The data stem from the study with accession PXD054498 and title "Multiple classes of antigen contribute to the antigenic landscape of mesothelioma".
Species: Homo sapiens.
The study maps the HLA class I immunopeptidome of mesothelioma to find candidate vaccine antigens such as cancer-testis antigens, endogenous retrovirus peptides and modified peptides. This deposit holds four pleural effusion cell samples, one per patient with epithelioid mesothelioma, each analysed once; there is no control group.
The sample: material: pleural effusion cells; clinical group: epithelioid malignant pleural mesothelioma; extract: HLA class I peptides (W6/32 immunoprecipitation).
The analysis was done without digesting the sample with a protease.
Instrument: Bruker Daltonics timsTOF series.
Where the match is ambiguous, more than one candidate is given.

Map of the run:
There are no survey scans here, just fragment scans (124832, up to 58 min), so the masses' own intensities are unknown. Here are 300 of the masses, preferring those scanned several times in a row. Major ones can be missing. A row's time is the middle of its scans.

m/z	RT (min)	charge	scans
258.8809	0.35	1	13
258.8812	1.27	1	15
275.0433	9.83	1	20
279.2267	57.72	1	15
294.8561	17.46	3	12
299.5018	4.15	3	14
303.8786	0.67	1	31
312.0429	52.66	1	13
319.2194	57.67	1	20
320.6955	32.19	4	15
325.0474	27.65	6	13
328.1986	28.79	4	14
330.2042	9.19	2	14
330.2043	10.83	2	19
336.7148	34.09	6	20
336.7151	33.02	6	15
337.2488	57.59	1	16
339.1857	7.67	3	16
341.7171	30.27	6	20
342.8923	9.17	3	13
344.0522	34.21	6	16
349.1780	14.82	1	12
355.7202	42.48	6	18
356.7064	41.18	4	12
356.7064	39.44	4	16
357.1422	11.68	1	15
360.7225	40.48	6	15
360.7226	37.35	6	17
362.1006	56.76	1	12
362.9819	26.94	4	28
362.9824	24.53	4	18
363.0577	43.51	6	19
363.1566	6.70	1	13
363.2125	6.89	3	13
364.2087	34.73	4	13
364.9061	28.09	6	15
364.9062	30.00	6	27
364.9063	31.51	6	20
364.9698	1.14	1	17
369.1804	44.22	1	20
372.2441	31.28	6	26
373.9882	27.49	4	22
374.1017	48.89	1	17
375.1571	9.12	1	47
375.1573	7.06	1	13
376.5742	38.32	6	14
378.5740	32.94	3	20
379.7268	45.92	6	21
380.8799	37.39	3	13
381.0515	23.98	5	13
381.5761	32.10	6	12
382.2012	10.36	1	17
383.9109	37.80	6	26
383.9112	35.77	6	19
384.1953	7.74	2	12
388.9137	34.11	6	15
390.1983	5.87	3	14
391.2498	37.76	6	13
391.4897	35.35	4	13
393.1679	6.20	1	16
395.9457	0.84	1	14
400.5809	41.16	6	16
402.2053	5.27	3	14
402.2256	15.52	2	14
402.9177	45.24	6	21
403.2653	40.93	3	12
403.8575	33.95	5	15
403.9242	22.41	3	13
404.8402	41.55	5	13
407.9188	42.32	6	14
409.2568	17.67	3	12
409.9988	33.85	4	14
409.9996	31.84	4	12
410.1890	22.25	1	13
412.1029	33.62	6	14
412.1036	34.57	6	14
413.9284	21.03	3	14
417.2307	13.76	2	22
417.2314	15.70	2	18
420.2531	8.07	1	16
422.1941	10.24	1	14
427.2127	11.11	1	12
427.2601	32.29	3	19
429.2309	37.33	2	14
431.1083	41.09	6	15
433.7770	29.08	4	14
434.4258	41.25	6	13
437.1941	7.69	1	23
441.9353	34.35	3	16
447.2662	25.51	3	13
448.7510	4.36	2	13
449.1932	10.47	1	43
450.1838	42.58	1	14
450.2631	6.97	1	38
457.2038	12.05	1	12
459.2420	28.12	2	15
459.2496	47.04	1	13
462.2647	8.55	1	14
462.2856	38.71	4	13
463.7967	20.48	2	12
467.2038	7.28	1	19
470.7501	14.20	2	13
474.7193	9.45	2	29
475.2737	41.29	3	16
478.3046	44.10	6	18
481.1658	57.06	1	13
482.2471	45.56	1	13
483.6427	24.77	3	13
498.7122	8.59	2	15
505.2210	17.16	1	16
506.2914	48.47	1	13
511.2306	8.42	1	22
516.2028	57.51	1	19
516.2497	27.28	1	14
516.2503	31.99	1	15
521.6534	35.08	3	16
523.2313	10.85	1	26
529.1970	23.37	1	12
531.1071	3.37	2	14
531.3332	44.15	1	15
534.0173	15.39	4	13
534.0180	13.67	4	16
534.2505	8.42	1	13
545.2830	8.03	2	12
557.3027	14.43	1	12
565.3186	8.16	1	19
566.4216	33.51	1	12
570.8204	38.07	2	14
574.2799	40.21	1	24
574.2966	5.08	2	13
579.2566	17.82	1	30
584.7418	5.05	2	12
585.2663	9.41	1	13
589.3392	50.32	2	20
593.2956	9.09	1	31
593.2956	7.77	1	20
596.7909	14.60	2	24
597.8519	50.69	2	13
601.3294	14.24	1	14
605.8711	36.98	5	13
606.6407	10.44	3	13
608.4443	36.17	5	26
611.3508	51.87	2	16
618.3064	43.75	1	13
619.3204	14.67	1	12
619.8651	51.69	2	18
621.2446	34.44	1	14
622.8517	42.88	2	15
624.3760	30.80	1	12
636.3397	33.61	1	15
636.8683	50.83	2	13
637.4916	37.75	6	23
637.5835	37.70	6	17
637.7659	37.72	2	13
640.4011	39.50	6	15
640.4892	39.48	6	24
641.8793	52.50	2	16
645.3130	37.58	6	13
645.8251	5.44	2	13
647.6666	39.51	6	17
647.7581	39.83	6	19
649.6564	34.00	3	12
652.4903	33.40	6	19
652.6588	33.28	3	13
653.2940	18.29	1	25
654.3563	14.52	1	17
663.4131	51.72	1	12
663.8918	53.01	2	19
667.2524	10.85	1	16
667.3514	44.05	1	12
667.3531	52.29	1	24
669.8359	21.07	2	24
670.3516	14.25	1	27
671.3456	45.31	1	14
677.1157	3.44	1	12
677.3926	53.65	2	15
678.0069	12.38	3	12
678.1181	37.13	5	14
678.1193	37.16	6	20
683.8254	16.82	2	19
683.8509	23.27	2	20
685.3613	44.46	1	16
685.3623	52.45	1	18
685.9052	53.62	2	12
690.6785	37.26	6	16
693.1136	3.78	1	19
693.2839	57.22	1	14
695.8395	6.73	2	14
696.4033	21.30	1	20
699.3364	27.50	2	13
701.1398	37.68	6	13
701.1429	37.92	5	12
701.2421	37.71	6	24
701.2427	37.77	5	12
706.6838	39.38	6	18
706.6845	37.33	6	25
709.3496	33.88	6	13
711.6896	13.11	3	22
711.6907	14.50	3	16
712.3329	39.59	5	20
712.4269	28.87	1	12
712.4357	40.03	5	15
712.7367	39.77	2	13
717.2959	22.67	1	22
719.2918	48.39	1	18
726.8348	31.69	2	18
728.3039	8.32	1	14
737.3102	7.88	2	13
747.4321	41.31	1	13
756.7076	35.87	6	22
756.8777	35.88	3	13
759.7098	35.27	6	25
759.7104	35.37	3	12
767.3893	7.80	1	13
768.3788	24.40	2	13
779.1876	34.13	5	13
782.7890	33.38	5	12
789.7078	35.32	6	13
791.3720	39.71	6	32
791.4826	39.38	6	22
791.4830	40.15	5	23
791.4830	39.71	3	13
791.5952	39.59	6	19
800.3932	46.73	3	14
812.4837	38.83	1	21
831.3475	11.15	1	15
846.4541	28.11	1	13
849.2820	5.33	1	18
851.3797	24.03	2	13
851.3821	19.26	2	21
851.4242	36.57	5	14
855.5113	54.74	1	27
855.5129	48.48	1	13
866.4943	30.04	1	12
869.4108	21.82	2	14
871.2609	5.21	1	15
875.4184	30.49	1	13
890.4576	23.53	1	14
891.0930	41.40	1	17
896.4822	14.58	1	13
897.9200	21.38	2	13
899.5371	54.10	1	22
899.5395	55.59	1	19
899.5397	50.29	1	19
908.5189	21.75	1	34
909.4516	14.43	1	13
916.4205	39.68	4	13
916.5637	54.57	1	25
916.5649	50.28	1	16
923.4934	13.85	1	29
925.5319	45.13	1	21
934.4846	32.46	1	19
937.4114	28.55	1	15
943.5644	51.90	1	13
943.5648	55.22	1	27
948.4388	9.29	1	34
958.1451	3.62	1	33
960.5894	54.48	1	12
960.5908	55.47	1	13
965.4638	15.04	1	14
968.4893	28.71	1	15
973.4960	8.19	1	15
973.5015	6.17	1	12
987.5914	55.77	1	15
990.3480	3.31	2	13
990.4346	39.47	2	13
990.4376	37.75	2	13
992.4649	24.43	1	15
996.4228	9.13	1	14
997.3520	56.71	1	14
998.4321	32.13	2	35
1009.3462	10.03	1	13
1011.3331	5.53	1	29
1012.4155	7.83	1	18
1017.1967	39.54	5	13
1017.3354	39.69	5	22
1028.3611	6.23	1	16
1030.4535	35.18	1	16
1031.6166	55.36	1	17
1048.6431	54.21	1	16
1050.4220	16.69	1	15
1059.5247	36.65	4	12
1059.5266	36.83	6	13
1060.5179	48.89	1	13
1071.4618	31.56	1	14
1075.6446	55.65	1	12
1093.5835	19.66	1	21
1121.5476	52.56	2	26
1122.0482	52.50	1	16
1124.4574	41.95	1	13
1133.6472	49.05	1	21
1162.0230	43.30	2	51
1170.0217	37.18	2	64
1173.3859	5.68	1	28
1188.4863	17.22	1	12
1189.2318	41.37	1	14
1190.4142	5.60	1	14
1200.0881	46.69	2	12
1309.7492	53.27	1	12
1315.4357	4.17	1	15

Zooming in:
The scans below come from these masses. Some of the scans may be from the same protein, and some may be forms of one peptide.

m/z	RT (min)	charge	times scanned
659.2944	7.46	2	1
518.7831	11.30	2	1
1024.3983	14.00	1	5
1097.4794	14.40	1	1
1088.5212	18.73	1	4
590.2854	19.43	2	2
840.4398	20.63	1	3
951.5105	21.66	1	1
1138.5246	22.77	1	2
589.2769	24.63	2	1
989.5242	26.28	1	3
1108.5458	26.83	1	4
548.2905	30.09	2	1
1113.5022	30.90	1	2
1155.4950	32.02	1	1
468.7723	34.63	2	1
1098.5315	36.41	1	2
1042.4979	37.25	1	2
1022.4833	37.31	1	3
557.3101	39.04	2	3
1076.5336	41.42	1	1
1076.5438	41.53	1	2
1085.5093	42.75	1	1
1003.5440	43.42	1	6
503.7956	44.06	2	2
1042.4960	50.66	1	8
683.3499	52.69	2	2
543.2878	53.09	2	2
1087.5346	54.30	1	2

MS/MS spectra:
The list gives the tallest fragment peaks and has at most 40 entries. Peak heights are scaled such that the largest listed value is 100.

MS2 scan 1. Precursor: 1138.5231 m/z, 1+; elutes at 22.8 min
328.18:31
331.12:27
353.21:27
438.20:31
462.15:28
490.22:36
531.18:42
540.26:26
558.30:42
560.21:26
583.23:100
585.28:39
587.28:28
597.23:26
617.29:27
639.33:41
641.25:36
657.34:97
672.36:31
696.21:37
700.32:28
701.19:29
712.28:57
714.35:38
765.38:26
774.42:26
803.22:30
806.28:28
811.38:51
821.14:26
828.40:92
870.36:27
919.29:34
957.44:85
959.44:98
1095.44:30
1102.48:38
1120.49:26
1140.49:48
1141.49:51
Labelled peaks:
m/z 583.23: y5
m/z 712.28: y6
m/z 328.18: b3
m/z 657.34: b6
m/z 714.35: b7
m/z 828.40: b8
m/z 957.44: b9
m/z 639.33: b6-H2O
m/z 811.38: b8-NH3
m/z 1120.49: precursor-H2O
Call: VLDVETGNEY
Probability correct: 95%

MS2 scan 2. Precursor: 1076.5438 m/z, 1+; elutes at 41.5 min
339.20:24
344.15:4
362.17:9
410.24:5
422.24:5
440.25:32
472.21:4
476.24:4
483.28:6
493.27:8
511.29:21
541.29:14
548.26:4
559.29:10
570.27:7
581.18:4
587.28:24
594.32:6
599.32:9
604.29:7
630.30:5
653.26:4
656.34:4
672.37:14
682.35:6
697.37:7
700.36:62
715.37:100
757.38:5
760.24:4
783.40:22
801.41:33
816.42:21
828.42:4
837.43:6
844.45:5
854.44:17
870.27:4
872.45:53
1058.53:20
Labelled peaks:
m/z 715.37: y6
m/z 816.42: y7
m/z 362.17: b3
m/z 587.28: b5
m/z 700.36: b6
m/z 801.41: b7
m/z 872.45: b8
m/z 697.37: y6-H2O
m/z 682.35: b6-H2O
m/z 783.40: b7-H2O
m/z 854.44: b8-H2O
m/z 559.29: a5
m/z 672.37: a6
m/z 844.45: a8
m/z 1058.53: precursor-H2O
m/z 339.20: internal PQI
m/z 440.25: internal TPQI
m/z 511.29: internal PQITA
Call: PYTPQITAW
Probability correct: 99%

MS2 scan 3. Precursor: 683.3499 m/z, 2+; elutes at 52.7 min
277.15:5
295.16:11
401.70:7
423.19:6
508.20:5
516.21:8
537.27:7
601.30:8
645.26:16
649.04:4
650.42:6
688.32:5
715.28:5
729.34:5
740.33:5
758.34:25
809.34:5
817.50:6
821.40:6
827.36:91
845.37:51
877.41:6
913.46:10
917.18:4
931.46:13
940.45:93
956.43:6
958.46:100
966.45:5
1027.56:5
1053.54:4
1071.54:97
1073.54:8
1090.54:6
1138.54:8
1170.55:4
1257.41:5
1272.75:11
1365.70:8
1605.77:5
Labelled peaks:
m/z 295.16: y2
m/z 516.21: b4
m/z 645.26: b5
m/z 758.34: b6
m/z 845.37: b7
m/z 423.19: b7²⁺
m/z 958.46: b8
m/z 1071.54: b9
m/z 277.15: y2-H2O
m/z 740.33: b6-H2O
m/z 827.36: b7-H2O
m/z 940.45: b8-H2O
m/z 1053.54: b9-H2O
m/z 1365.70: precursor
m/z 508.20: internal YSQE
Call: HYSQELSLLYL
Probability correct: 99%

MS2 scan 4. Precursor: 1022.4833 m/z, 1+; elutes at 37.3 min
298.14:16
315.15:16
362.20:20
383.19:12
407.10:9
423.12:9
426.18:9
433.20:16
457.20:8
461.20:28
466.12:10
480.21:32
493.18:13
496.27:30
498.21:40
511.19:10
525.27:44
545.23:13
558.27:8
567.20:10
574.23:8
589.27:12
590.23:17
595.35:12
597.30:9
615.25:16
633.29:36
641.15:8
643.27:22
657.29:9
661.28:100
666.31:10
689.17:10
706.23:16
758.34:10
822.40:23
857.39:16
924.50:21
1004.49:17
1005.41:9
Labelled peaks:
m/z 362.20: y3
m/z 525.27: y4
m/z 822.40: y7
m/z 298.14: b3
m/z 498.21: b5
m/z 661.28: b6
m/z 758.34: b7
m/z 857.39: b8
m/z 480.21: b5-H2O
m/z 643.27: b6-H2O
m/z 633.29: a6
m/z 1004.49: precursor-H2O
m/z 461.20: internal PEAY
Call: EAPEAYPVF
Probability correct: 99%

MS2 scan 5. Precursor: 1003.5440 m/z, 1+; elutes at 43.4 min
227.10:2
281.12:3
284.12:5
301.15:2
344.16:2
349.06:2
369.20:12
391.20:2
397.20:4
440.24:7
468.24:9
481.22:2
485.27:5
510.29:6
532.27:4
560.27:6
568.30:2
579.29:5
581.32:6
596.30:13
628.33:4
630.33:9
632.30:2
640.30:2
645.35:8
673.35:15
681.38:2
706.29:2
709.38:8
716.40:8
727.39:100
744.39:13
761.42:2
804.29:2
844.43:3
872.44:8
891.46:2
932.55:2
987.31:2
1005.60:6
Labelled peaks:
m/z 630.33: y6
m/z 727.39: y7
m/z 560.27: b5
m/z 673.35: b6
m/z 744.39: b7
m/z 872.44: b8
m/z 709.38: y7-H2O
m/z 532.27: a5
m/z 645.35: a6
m/z 716.40: a7
m/z 284.12: internal PEG
m/z 397.20: internal PEGL
m/z 468.24: internal PEGLA
m/z 596.30: internal PEGLAQ
Call: LYPEGLAQL
Probability correct: 99%

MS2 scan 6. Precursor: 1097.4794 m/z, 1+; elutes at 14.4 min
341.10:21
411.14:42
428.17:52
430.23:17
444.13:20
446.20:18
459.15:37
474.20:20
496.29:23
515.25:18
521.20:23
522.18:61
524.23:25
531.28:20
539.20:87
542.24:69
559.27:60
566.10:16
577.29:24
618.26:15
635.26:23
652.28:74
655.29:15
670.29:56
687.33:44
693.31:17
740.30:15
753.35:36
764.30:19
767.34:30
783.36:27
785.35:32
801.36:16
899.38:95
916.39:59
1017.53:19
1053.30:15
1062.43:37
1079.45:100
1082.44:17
Labelled peaks:
m/z 411.14: y3
m/z 539.20: y4
m/z 652.28: y5
m/z 753.35: y6
m/z 559.27: b5
m/z 687.33: b6
m/z 801.36: b7
m/z 916.39: b8
m/z 521.20: y4-H2O
m/z 522.18: y4-NH3
m/z 635.26: y5-NH3
m/z 428.17: b4-H2O
m/z 542.24: b5-NH3
m/z 670.29: b6-NH3
m/z 783.36: b7-H2O
m/z 899.38: b8-NH3
m/z 531.28: a5
m/z 1079.45: precursor-H2O
Call: QTDTLQNDY
Probability correct: 90%

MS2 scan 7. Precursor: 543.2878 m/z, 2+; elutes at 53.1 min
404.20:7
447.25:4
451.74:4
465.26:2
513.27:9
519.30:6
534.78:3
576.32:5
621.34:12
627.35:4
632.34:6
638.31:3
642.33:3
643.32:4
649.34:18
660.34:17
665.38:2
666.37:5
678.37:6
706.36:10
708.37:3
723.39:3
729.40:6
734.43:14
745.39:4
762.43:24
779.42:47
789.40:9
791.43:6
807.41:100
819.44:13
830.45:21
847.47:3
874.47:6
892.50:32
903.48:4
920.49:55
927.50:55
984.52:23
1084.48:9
Labelled peaks:
m/z 729.40: y5
m/z 830.45: y6
m/z 927.50: y7
m/z 984.52: y8
m/z 513.27: b5
m/z 660.34: b6
m/z 807.41: b7
m/z 404.20: b7²⁺
m/z 920.49: b8
m/z 642.33: b6-H2O
m/z 643.32: b6-NH3
m/z 789.40: b7-H2O
m/z 451.74: b8-H2O²⁺
m/z 632.34: a6
m/z 779.42: a7
m/z 892.50: a8
m/z 649.34: internal PTRFF
m/z 762.43: internal PTRFFL
Call: TGPTRFFLF
Probability correct: 99%

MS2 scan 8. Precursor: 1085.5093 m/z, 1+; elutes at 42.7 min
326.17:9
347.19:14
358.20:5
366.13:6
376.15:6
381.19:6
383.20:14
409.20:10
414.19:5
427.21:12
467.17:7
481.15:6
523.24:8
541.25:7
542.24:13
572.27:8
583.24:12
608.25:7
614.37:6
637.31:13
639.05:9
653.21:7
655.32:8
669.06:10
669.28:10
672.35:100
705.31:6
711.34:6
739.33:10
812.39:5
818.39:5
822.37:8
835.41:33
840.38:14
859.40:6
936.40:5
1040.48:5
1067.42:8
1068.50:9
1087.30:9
Labelled peaks:
m/z 347.19: y3
m/z 672.35: y6
m/z 835.41: y7
m/z 739.33: b6
m/z 840.38: b7
m/z 655.32: y6-NH3
m/z 818.39: y7-NH3
m/z 822.37: b7-H2O
m/z 936.40: b8-H2O
m/z 711.34: a6
m/z 812.39: a7
m/z 326.17: internal PDL
m/z 376.15: internal YPD
m/z 427.21: internal PDLT
Call: SYYPDLTNL
Probability correct: 99%

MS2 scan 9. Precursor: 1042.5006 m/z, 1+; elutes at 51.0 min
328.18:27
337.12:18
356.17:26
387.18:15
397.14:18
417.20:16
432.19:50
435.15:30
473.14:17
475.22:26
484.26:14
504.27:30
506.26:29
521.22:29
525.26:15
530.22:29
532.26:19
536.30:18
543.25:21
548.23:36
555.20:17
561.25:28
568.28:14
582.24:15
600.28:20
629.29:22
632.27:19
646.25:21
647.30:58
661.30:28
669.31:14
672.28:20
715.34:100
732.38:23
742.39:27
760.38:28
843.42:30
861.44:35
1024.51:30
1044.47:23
Labelled peaks:
m/z 568.28: y5
m/z 715.34: y6
m/z 328.18: b3
m/z 532.26: b5
m/z 647.30: b6
m/z 760.38: b7
m/z 861.44: b8
m/z 629.29: b6-H2O
m/z 742.39: b7-H2O
m/z 843.42: b8-H2O
m/z 504.27: a5
m/z 732.38: a7
m/z 1024.51: precursor-H2O
m/z 387.18: internal GDLT
m/z 435.15: internal DFGD
Call: VLDFGDLTY
Probability correct: 99%

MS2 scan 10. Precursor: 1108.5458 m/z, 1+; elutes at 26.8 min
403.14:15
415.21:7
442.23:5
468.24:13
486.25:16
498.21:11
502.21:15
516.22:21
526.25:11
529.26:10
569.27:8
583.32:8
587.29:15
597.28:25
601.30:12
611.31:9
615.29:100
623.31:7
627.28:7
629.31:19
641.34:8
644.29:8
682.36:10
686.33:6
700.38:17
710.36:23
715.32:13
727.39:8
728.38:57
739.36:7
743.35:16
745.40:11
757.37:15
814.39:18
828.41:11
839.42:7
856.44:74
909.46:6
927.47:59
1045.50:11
Labelled peaks:
m/z 623.31: y5
m/z 415.21: b4
m/z 486.25: b5
m/z 615.29: b6
m/z 728.38: b7
m/z 856.44: b8
m/z 927.47: b9
m/z 468.24: b5-H2O
m/z 597.28: b6-H2O
m/z 710.36: b7-H2O
m/z 839.42: b8-NH3
m/z 909.46: b9-H2O
m/z 700.38: a7
m/z 403.14: internal DSAE
m/z 442.23: internal AELQ
Call: VIDSAELQAY
Probability correct: 99%

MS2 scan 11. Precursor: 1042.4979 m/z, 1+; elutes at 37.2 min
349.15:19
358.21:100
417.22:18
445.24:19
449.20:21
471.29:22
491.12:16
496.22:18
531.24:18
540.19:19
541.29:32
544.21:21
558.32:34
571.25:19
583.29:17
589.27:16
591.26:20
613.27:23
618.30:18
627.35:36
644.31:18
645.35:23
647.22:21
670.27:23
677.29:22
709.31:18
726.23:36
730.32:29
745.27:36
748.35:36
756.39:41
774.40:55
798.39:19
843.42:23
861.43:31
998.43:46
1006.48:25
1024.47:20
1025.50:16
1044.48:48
Labelled peaks:
m/z 798.39: y7
m/z 358.21: b3
m/z 471.29: b4
m/z 558.32: b5
m/z 645.35: b6
m/z 774.40: b7
m/z 861.43: b8
m/z 627.35: b6-H2O
m/z 756.39: b7-H2O
m/z 843.42: b8-H2O
m/z 1024.47: precursor-H2O
Call: PFIISSESY
Probability correct: 99%

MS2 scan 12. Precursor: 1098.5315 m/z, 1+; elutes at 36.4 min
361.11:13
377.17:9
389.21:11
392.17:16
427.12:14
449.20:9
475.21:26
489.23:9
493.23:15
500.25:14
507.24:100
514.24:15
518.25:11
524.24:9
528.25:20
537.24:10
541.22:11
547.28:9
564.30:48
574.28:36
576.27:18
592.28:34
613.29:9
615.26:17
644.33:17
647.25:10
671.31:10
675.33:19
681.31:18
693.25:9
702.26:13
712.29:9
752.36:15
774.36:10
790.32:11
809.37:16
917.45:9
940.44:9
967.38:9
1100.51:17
Labelled peaks:
m/z 507.24: y4
m/z 392.17: b3
m/z 493.23: b4
m/z 592.28: b5
m/z 917.45: b8
m/z 489.23: y4-H2O
m/z 475.21: b4-H2O
m/z 574.28: b5-H2O
m/z 564.30: a5
Call: YLDTVPEVY
Probability correct: 99%

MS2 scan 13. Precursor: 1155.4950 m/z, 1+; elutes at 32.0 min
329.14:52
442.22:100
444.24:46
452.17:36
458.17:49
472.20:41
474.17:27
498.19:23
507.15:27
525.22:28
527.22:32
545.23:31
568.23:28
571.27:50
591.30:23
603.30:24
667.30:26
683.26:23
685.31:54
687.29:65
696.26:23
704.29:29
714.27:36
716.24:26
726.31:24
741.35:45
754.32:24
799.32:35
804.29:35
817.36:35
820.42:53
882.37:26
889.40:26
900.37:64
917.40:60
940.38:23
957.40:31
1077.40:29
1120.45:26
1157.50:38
Labelled peaks:
m/z 714.27: y6
m/z 329.14: b3
m/z 442.22: b4
m/z 685.31: b6
m/z 917.40: b8
m/z 696.26: y6-H2O
m/z 667.30: b6-H2O
m/z 799.32: b7-NH3
m/z 900.37: b8-NH3
m/z 957.40: b9-NH3
m/z 889.40: a8
m/z 472.20: internal DIQD
Call: NVDIQDMTGY
Probability correct: 90%

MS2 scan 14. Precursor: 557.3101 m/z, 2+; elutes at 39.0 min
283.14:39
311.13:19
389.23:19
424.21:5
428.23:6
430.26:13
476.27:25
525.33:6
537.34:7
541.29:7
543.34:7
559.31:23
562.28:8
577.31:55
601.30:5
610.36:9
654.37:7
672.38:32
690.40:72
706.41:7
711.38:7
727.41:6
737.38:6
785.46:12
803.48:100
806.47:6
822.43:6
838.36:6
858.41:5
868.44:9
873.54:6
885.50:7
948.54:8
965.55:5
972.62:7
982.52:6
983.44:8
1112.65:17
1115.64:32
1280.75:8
Labelled peaks:
m/z 389.23: y3
m/z 476.27: y4
m/z 577.31: y5
m/z 690.40: y6
m/z 803.48: y7
m/z 311.13: b2
m/z 424.21: b3
m/z 982.52: b8
m/z 559.31: y5-H2O
m/z 672.38: y6-H2O
m/z 785.46: y7-H2O
m/z 948.54: y8-H2O
m/z 283.14: a2
m/z 430.26: internal LTSK
Call: FYILTSKEL
Probability correct: 99%

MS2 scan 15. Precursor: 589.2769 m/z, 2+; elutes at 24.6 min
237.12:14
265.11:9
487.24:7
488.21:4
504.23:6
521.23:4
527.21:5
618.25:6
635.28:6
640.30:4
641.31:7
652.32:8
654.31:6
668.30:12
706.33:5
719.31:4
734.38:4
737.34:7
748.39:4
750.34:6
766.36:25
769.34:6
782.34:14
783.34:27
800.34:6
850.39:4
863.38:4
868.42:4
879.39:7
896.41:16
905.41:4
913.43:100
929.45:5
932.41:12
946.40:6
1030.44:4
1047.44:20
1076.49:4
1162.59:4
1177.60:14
Labelled peaks:
m/z 766.36: y6
m/z 913.43: y7
m/z 1076.49: y8
m/z 265.11: b2
m/z 527.21: b4
m/z 769.34: b6
m/z 932.41: b7
m/z 896.41: y7-NH3
m/z 237.12: a2
m/z 521.23: internal DKNY
Call: TYFDKNYNL
Probability correct: 98%

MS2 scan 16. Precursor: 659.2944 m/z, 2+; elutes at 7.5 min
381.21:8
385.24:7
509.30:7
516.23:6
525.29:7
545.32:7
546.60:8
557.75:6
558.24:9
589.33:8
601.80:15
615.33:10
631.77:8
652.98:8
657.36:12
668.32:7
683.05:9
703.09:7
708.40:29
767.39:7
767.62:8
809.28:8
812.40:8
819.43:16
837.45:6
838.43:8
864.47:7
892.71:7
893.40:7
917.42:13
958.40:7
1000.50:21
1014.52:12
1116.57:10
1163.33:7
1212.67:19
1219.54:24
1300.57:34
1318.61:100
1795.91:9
Labelled peaks:
m/z 381.21: y3
m/z 509.30: y4
m/z 708.40: y6
m/z 837.45: y7
m/z 1000.50: y8
m/z 809.28: b7
m/z 819.43: y7-H2O
Call: DSDYEQAKAKY
Probability correct: 99%

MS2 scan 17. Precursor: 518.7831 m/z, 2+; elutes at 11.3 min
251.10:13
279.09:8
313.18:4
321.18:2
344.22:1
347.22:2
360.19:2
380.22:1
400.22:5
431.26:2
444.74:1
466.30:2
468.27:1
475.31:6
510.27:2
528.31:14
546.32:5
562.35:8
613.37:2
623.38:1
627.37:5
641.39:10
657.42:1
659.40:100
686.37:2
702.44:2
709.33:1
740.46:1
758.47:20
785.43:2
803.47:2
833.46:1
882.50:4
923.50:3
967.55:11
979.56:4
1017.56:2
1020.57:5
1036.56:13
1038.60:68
Labelled peaks:
m/z 347.22: y3
m/z 475.31: y4
m/z 562.35: y5
m/z 659.40: y6
m/z 758.47: y7
m/z 279.09: b2
m/z 641.39: y6-H2O
m/z 740.46: y7-H2O
m/z 251.10: a2
m/z 510.27: precursor-NH3²⁺
m/z 1036.56: precursor
m/z 313.18: internal PSK
m/z 344.22: internal KSK
m/z 360.19: internal YVP
m/z 400.22: internal PSKS
m/z 431.26: internal SKSK
m/z 528.31: internal PSKSK
Call: DYVPSKSKI
Probability correct: 99%

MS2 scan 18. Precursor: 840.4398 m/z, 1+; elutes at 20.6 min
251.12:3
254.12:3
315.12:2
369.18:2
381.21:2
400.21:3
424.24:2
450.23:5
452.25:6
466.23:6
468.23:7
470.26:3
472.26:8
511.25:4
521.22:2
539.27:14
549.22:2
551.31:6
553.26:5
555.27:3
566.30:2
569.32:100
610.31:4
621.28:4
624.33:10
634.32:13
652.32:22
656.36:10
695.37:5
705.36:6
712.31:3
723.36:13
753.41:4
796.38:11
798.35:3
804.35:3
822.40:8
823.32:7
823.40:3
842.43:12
Labelled peaks:
m/z 472.26: y5
m/z 569.32: y6
m/z 656.36: y7
m/z 753.41: y8
m/z 369.18: b4
m/z 466.23: b5
m/z 553.26: b6
m/z 652.32: b7
m/z 723.36: b8
m/z 551.31: y6-H2O
m/z 634.32: b7-H2O
m/z 705.36: b8-H2O
m/z 624.33: a7
m/z 695.37: a8
m/z 822.40: precursor-H2O
m/z 823.40: precursor-NH3
m/z 381.21: internal PPSV
m/z 452.25: internal PPSVA
Call: SPSPPSVAV
Probability correct: 99%

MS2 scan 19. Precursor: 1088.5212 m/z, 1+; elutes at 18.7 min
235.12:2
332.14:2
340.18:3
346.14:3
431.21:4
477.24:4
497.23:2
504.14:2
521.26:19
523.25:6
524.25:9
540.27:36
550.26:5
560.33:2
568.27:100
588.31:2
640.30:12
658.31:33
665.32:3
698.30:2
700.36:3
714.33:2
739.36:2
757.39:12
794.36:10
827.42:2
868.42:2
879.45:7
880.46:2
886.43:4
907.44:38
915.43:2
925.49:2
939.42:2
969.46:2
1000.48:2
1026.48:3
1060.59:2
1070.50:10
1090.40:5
Labelled peaks:
m/z 521.26: y4
m/z 658.31: y5
m/z 757.39: y6
m/z 886.43: y7
m/z 332.14: b3
m/z 431.21: b4
m/z 568.27: b5
m/z 665.32: b6
m/z 794.36: b7
m/z 907.44: b8
m/z 640.30: y5-H2O
m/z 739.36: y6-H2O
m/z 868.42: y7-H2O
m/z 969.46: y8-H2O
m/z 550.26: b5-H2O
m/z 540.27: a5
m/z 879.45: a8
m/z 1070.50: precursor-H2O
m/z 235.12: internal HP
m/z 340.18: internal PEL
m/z 477.24: internal HPEL
m/z 880.46: a8 iso1
Call: TTEVHPELY
Probability correct: 99%

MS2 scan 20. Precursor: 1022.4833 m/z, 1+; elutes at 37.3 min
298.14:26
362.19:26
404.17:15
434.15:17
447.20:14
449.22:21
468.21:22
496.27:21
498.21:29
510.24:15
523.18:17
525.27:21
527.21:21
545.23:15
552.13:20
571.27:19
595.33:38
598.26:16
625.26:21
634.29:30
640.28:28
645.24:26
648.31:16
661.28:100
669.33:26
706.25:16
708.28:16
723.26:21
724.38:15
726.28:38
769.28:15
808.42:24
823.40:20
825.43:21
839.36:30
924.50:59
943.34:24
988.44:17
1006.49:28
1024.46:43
Same precursor as scan 4 and at about the same time. Recurring here: scan 4's b3, b5, b6 and y4.
Labelled peaks:
m/z 525.27: y4
m/z 298.14: b3
m/z 498.21: b5
m/z 661.28: b6
Call: EAPEAYPVF
Probability correct: 90%

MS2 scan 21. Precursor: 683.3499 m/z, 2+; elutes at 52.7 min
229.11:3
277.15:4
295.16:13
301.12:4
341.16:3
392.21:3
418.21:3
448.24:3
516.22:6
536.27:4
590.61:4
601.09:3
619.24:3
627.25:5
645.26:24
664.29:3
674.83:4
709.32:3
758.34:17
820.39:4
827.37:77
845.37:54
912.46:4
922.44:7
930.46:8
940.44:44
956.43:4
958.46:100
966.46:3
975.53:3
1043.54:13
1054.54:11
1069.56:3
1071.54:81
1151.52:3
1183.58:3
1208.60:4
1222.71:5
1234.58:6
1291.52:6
Same precursor as scan 3 and at about the same time. The peaks in common include that scan's b5, b6, b7, b8, b9 and y2.
Labelled peaks:
m/z 295.16: y2
m/z 301.12: b2
m/z 516.22: b4
m/z 645.26: b5
m/z 758.34: b6
m/z 845.37: b7
m/z 958.46: b8
m/z 1071.54: b9
m/z 536.27: b9²⁺
m/z 1234.58: b10
m/z 277.15: y2-H2O
m/z 627.25: b5-H2O
m/z 827.37: b7-H2O
m/z 940.44: b8-H2O
m/z 1054.54: b9-NH3
m/z 930.46: a8
m/z 1043.54: a9
m/z 674.83: precursor-NH3²⁺
Call: HYSQELSLLYL
Probability correct: 99%

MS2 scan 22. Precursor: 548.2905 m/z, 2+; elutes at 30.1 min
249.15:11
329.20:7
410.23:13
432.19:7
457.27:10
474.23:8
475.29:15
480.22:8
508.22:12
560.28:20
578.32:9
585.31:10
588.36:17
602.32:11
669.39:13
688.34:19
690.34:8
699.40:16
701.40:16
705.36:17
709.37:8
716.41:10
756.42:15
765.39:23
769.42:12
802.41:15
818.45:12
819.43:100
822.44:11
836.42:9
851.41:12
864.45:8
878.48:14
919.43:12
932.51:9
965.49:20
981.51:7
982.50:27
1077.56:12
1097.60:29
Labelled peaks:
m/z 475.29: y4
m/z 588.36: y5
m/z 716.41: y6
m/z 819.43: y7
m/z 410.23: y7²⁺
m/z 982.50: y8
m/z 508.22: b4
m/z 836.42: b7
m/z 457.27: y4-H2O
m/z 699.40: y6-NH3
m/z 802.41: y7-NH3
m/z 965.49: y8-NH3
m/z 690.34: b6-H2O
m/z 818.45: b7-H2O
m/z 474.23: b8-NH3²⁺
m/z 249.15: a2
m/z 480.22: a4
m/z 432.19: internal CQIS
Call: IYCQISKQL
Probability correct: 99%

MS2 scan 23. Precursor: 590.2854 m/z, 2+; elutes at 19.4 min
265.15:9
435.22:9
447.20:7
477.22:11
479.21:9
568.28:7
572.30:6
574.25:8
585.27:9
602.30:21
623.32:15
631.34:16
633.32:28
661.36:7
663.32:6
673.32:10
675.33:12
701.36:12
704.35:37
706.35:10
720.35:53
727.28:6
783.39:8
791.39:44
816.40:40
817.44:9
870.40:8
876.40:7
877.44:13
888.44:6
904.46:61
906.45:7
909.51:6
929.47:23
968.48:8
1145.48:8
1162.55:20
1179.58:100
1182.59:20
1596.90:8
Labelled peaks:
m/z 602.30: y5
m/z 701.36: y6
m/z 816.40: y7
m/z 929.47: y8
m/z 479.21: b4
m/z 877.44: b8
m/z 585.27: y5-NH3
m/z 1179.58: precursor
Call: SYLDVKGNHF
Probability correct: 98%

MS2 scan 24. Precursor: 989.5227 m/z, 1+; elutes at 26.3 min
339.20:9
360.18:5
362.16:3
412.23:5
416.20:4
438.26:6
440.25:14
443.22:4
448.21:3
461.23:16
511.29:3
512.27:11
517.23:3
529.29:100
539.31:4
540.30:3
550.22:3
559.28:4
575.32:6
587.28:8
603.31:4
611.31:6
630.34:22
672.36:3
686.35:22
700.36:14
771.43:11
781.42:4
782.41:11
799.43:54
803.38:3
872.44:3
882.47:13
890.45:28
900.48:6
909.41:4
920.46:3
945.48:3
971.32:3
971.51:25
Labelled peaks:
m/z 529.29: y5
m/z 630.34: y6
m/z 890.45: y8
m/z 461.23: b4
m/z 686.35: b6
m/z 799.43: b7
m/z 900.48: b8
m/z 511.29: y5-H2O
m/z 512.27: y5-NH3
m/z 872.44: y8-H2O
m/z 443.22: b4-H2O
m/z 781.42: b7-H2O
m/z 782.41: b7-NH3
m/z 882.47: b8-H2O
m/z 771.43: a7
m/z 971.51: precursor-H2O
m/z 339.20: internal PQI
m/z 440.25: internal TPQI
m/z 587.28: internal PYTPQ
m/z 700.36: internal PYTPQI
Call: VPYTPQITA
Probability correct: 99%

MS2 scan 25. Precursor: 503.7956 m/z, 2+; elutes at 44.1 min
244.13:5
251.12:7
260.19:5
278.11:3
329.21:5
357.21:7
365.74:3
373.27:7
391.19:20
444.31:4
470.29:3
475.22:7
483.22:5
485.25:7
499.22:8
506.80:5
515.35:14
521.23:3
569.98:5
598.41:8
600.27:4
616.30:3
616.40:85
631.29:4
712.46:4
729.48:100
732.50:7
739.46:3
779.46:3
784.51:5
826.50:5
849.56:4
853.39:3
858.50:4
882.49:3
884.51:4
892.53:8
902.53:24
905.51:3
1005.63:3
Labelled peaks:
m/z 260.19: y2
m/z 373.27: y3
m/z 444.31: y4
m/z 515.35: y5
m/z 616.40: y6
m/z 729.48: y7
m/z 892.53: y8
m/z 278.11: b2
m/z 391.19: b3
m/z 598.41: y6-H2O
m/z 712.46: y7-NH3
m/z 475.22: b4-NH3
m/z 616.30: b6-H2O
m/z 858.50: b8-NH3
m/z 244.13: internal TAA
m/z 357.21: internal ITAA
Call: NYITAALKL
Probability correct: 99%

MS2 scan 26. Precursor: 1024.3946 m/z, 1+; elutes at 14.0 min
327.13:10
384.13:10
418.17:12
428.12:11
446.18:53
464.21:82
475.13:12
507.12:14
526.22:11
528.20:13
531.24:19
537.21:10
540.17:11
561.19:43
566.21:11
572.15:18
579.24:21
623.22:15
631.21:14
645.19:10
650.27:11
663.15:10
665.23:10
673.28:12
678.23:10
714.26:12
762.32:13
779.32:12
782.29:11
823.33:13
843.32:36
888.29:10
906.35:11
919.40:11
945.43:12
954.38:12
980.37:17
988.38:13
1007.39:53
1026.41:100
Labelled peaks:
m/z 464.21: y4
m/z 579.24: y5
m/z 650.27: y6
m/z 779.32: y7
m/z 561.19: b5
m/z 843.32: b8
Call: NMEADPGQY
Probability correct: 99%

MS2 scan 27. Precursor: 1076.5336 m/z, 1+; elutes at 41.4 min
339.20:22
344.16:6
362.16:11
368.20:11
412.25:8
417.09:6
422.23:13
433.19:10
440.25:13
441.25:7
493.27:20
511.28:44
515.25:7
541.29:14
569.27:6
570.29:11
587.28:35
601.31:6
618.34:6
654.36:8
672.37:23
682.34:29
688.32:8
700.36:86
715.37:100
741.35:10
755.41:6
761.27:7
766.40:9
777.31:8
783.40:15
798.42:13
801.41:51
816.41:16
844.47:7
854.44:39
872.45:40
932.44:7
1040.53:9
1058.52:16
The same precursor as scan 2 and at about the same time. Shared peaks include scan 2's b5, b6, b7, b8, y6 and y7.
Labelled peaks:
m/z 715.37: y6
m/z 816.41: y7
m/z 587.28: b5
m/z 700.36: b6
m/z 801.41: b7
m/z 872.45: b8
m/z 569.27: b5-H2O
m/z 783.40: b7-H2O
m/z 854.44: b8-H2O
m/z 672.37: a6
m/z 1058.52: precursor-H2O
m/z 339.20: internal PQI
m/z 440.25: internal TPQI
m/z 511.28: internal PQITA
m/z 441.25: internal TPQI iso1
Call: PYTPQITAW
Probability correct: 99%

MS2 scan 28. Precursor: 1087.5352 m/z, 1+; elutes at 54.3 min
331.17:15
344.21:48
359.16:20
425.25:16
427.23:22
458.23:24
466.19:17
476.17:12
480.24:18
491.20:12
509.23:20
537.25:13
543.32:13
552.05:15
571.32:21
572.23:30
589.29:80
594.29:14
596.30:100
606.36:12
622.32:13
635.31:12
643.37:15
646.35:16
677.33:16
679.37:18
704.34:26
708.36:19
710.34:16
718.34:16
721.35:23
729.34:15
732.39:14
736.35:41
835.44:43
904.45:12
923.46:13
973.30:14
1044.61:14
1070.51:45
Labelled peaks:
m/z 596.30: y5
m/z 710.34: y6
m/z 589.29: b5
m/z 736.35: b6
m/z 835.44: b7
m/z 718.34: b6-H2O
m/z 904.45: b8-H2O
m/z 708.36: a6
m/z 1070.51: precursor-NH3
m/z 458.23: internal NPFV
Call: TYINPFVSF
Probability correct: 99%

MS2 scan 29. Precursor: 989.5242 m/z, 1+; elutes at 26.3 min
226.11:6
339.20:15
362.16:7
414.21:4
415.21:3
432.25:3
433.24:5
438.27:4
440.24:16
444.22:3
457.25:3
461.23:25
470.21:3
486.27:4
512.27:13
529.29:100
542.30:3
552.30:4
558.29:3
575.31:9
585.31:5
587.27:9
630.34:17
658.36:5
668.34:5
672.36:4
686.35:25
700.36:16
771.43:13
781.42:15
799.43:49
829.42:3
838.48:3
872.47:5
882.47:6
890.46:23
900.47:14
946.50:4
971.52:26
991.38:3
Same precursor as scan 24 and at about the same time. Recurring here: scan 24's b4, b6, b7, b8, y5, y6 and y8.
Labelled peaks:
m/z 432.25: y4
m/z 529.29: y5
m/z 630.34: y6
m/z 890.46: y8
m/z 461.23: b4
m/z 558.29: b5
m/z 686.35: b6
m/z 799.43: b7
m/z 900.47: b8
m/z 512.27: y5-NH3
m/z 668.34: b6-H2O
m/z 781.42: b7-H2O
m/z 882.47: b8-H2O
m/z 433.24: a4
m/z 658.36: a6
m/z 771.43: a7
m/z 971.52: precursor-H2O
m/z 226.11: internal PQ
m/z 339.20: internal PQI
m/z 362.16: internal PYT
m/z 440.24: internal TPQI
m/z 587.27: internal PYTPQ
m/z 700.36: internal PYTPQI
Call: VPYTPQITA
Probability correct: 99%

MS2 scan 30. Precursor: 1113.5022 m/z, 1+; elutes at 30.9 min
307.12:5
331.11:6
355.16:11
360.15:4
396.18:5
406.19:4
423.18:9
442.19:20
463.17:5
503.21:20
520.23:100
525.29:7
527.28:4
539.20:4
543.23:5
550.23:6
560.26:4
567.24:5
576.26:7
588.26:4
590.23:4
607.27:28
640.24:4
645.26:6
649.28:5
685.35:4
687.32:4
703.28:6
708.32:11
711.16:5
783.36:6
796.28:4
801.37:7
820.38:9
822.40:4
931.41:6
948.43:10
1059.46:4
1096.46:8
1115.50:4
Labelled peaks:
m/z 423.18: y3
m/z 520.23: y4
m/z 607.27: y5
m/z 708.32: y6
m/z 406.19: b3
m/z 948.43: b8
m/z 503.21: y4-NH3
m/z 590.23: y5-NH3
m/z 576.26: b5-H2O
m/z 801.37: b7-H2O
m/z 931.41: b8-NH3
m/z 1096.46: precursor-NH3
m/z 355.16: internal PQE
m/z 442.19: internal SPQE
Call: EYLTSPQEF
Probability correct: 99%

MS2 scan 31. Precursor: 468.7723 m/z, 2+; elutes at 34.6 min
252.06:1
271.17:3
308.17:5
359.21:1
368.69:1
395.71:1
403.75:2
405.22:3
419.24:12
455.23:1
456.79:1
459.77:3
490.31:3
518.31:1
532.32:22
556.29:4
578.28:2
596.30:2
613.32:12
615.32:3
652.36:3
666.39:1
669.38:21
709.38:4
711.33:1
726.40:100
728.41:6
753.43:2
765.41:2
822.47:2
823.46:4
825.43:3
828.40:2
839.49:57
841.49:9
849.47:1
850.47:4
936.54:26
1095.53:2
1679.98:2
Labelled peaks:
m/z 419.24: y3
m/z 532.32: y4
m/z 669.38: y5
m/z 726.40: y6
m/z 839.49: y7
m/z 405.22: b4
m/z 518.31: b5
m/z 271.17: y2-NH3
m/z 652.36: y5-NH3
m/z 709.38: y6-NH3
m/z 822.47: y7-NH3
m/z 490.31: a5
m/z 459.77: precursor-H2O²⁺
m/z 936.54: precursor
m/z 308.17: internal LGH
Call: PLGHIMRL
Probability correct: 99%

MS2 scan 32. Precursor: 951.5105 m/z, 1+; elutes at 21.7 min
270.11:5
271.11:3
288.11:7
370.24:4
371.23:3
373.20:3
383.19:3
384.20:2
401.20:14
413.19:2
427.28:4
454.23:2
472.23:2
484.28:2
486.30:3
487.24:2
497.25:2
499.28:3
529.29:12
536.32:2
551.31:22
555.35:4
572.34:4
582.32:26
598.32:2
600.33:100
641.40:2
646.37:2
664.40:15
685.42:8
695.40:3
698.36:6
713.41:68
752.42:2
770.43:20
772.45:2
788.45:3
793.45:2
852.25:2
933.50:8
Labelled peaks:
m/z 551.31: y5
m/z 664.40: y6
m/z 288.11: b3
m/z 401.20: b4
m/z 529.29: b5
m/z 600.33: b6
m/z 713.41: b7
m/z 770.43: b8
m/z 383.19: b4-H2O
m/z 582.32: b6-H2O
m/z 695.40: b7-H2O
m/z 752.42: b8-H2O
m/z 373.20: a4
m/z 572.34: a6
m/z 685.42: a7
m/z 933.50: precursor-H2O
m/z 370.24: internal KALG
m/z 371.23: internal ELK
Call: ASELKALGY
Probability correct: 99%

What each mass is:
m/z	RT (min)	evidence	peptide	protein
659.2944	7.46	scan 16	DSDYEQAKAKY	BMP2K (or a close relative)
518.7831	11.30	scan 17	DYVPSKSKI	SBNO2
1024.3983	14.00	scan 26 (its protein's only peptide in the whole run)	NMEADPGQY	BSG (rests on one peptide)
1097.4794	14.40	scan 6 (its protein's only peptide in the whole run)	QTDTLQNDY	ETS1 (rests on one peptide)
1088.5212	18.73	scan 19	TTEVHPELY	ERGIC3
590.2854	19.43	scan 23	SYLDVKGNHF	LRRC8C
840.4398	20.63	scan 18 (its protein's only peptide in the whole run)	SPSPPSVAV	COP1 (rests on one peptide)
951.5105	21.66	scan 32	ASELKALGY	CSTF3
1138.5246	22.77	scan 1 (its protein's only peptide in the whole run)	VLDVETGNEY	ZSCAN12 (rests on one peptide)
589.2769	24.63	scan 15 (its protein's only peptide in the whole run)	TYFDKNYNL	DOCK7 (rests on one peptide)
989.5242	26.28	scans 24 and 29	VPYTPQITA	UPK3B
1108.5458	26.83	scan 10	VIDSAELQAY	PRKDC
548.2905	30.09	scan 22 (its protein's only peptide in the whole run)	IYCQISKQL	MYO7A (rests on one peptide)
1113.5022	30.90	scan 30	EYLTSPQEF	BMP2K
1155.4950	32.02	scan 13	NVDIQDMTGY	LRRC8C
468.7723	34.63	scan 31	PLGHIMRL	EGLN3
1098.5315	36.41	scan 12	YLDTVPEVY	PRKDC
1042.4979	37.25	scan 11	PFIISSESY	PRKDC
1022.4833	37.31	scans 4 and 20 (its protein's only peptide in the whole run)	EAPEAYPVF	BCL7C (rests on one peptide)
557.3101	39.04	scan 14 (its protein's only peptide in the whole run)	FYILTSKEL	STK17B (rests on one peptide)
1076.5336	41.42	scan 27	PYTPQITAW	UPK3B
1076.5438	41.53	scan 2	PYTPQITAW	UPK3B
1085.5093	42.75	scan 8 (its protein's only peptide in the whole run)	SYYPDLTNL	MGAT4A (rests on one peptide)
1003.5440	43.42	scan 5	LYPEGLAQL	ATP6V0D1
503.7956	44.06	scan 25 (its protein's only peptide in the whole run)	NYITAALKL	HERC3 (rests on one peptide)
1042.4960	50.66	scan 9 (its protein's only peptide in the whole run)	VLDFGDLTY	CEP192 (rests on one peptide)
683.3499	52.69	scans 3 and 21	HYSQELSLLYL	PRKDC
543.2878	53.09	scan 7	TGPTRFFLF	GPRC5A
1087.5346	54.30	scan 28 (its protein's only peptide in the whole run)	TYINPFVSF	SEC24A (or a close relative) (rests on one peptide)

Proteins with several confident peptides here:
- Scans 2, 24, 27 and 29: 2 peptides of Uroplakin-3b (UPK3B, Q9BT76). These scans cover residues 86-95 of its 320 residues.
- Scans 3, 10, 11, 12 and 21: 4 peptides of DNA-dependent protein kinase catalytic subunit (PRKDC, P78527). These scans cover residues 423-431, 3081-3091, 3433-3442 and 3532-3540 of its 4128 residues.
- Scans 13 and 23: 2 peptides of Volume-regulated anion channel subunit LRRC8C (LRRC8C, Q8TDW0). These scans cover residues 294-303 and 755-764 of its 803 residues.
- Scans 16 and 30: 2 peptides of BMP-2-inducible protein kinase (BMP2K, Q9NSY1). These scans cover residues 563-571 and 803-813 of its 1161 residues. 1 of the peptides could also come from a close relative.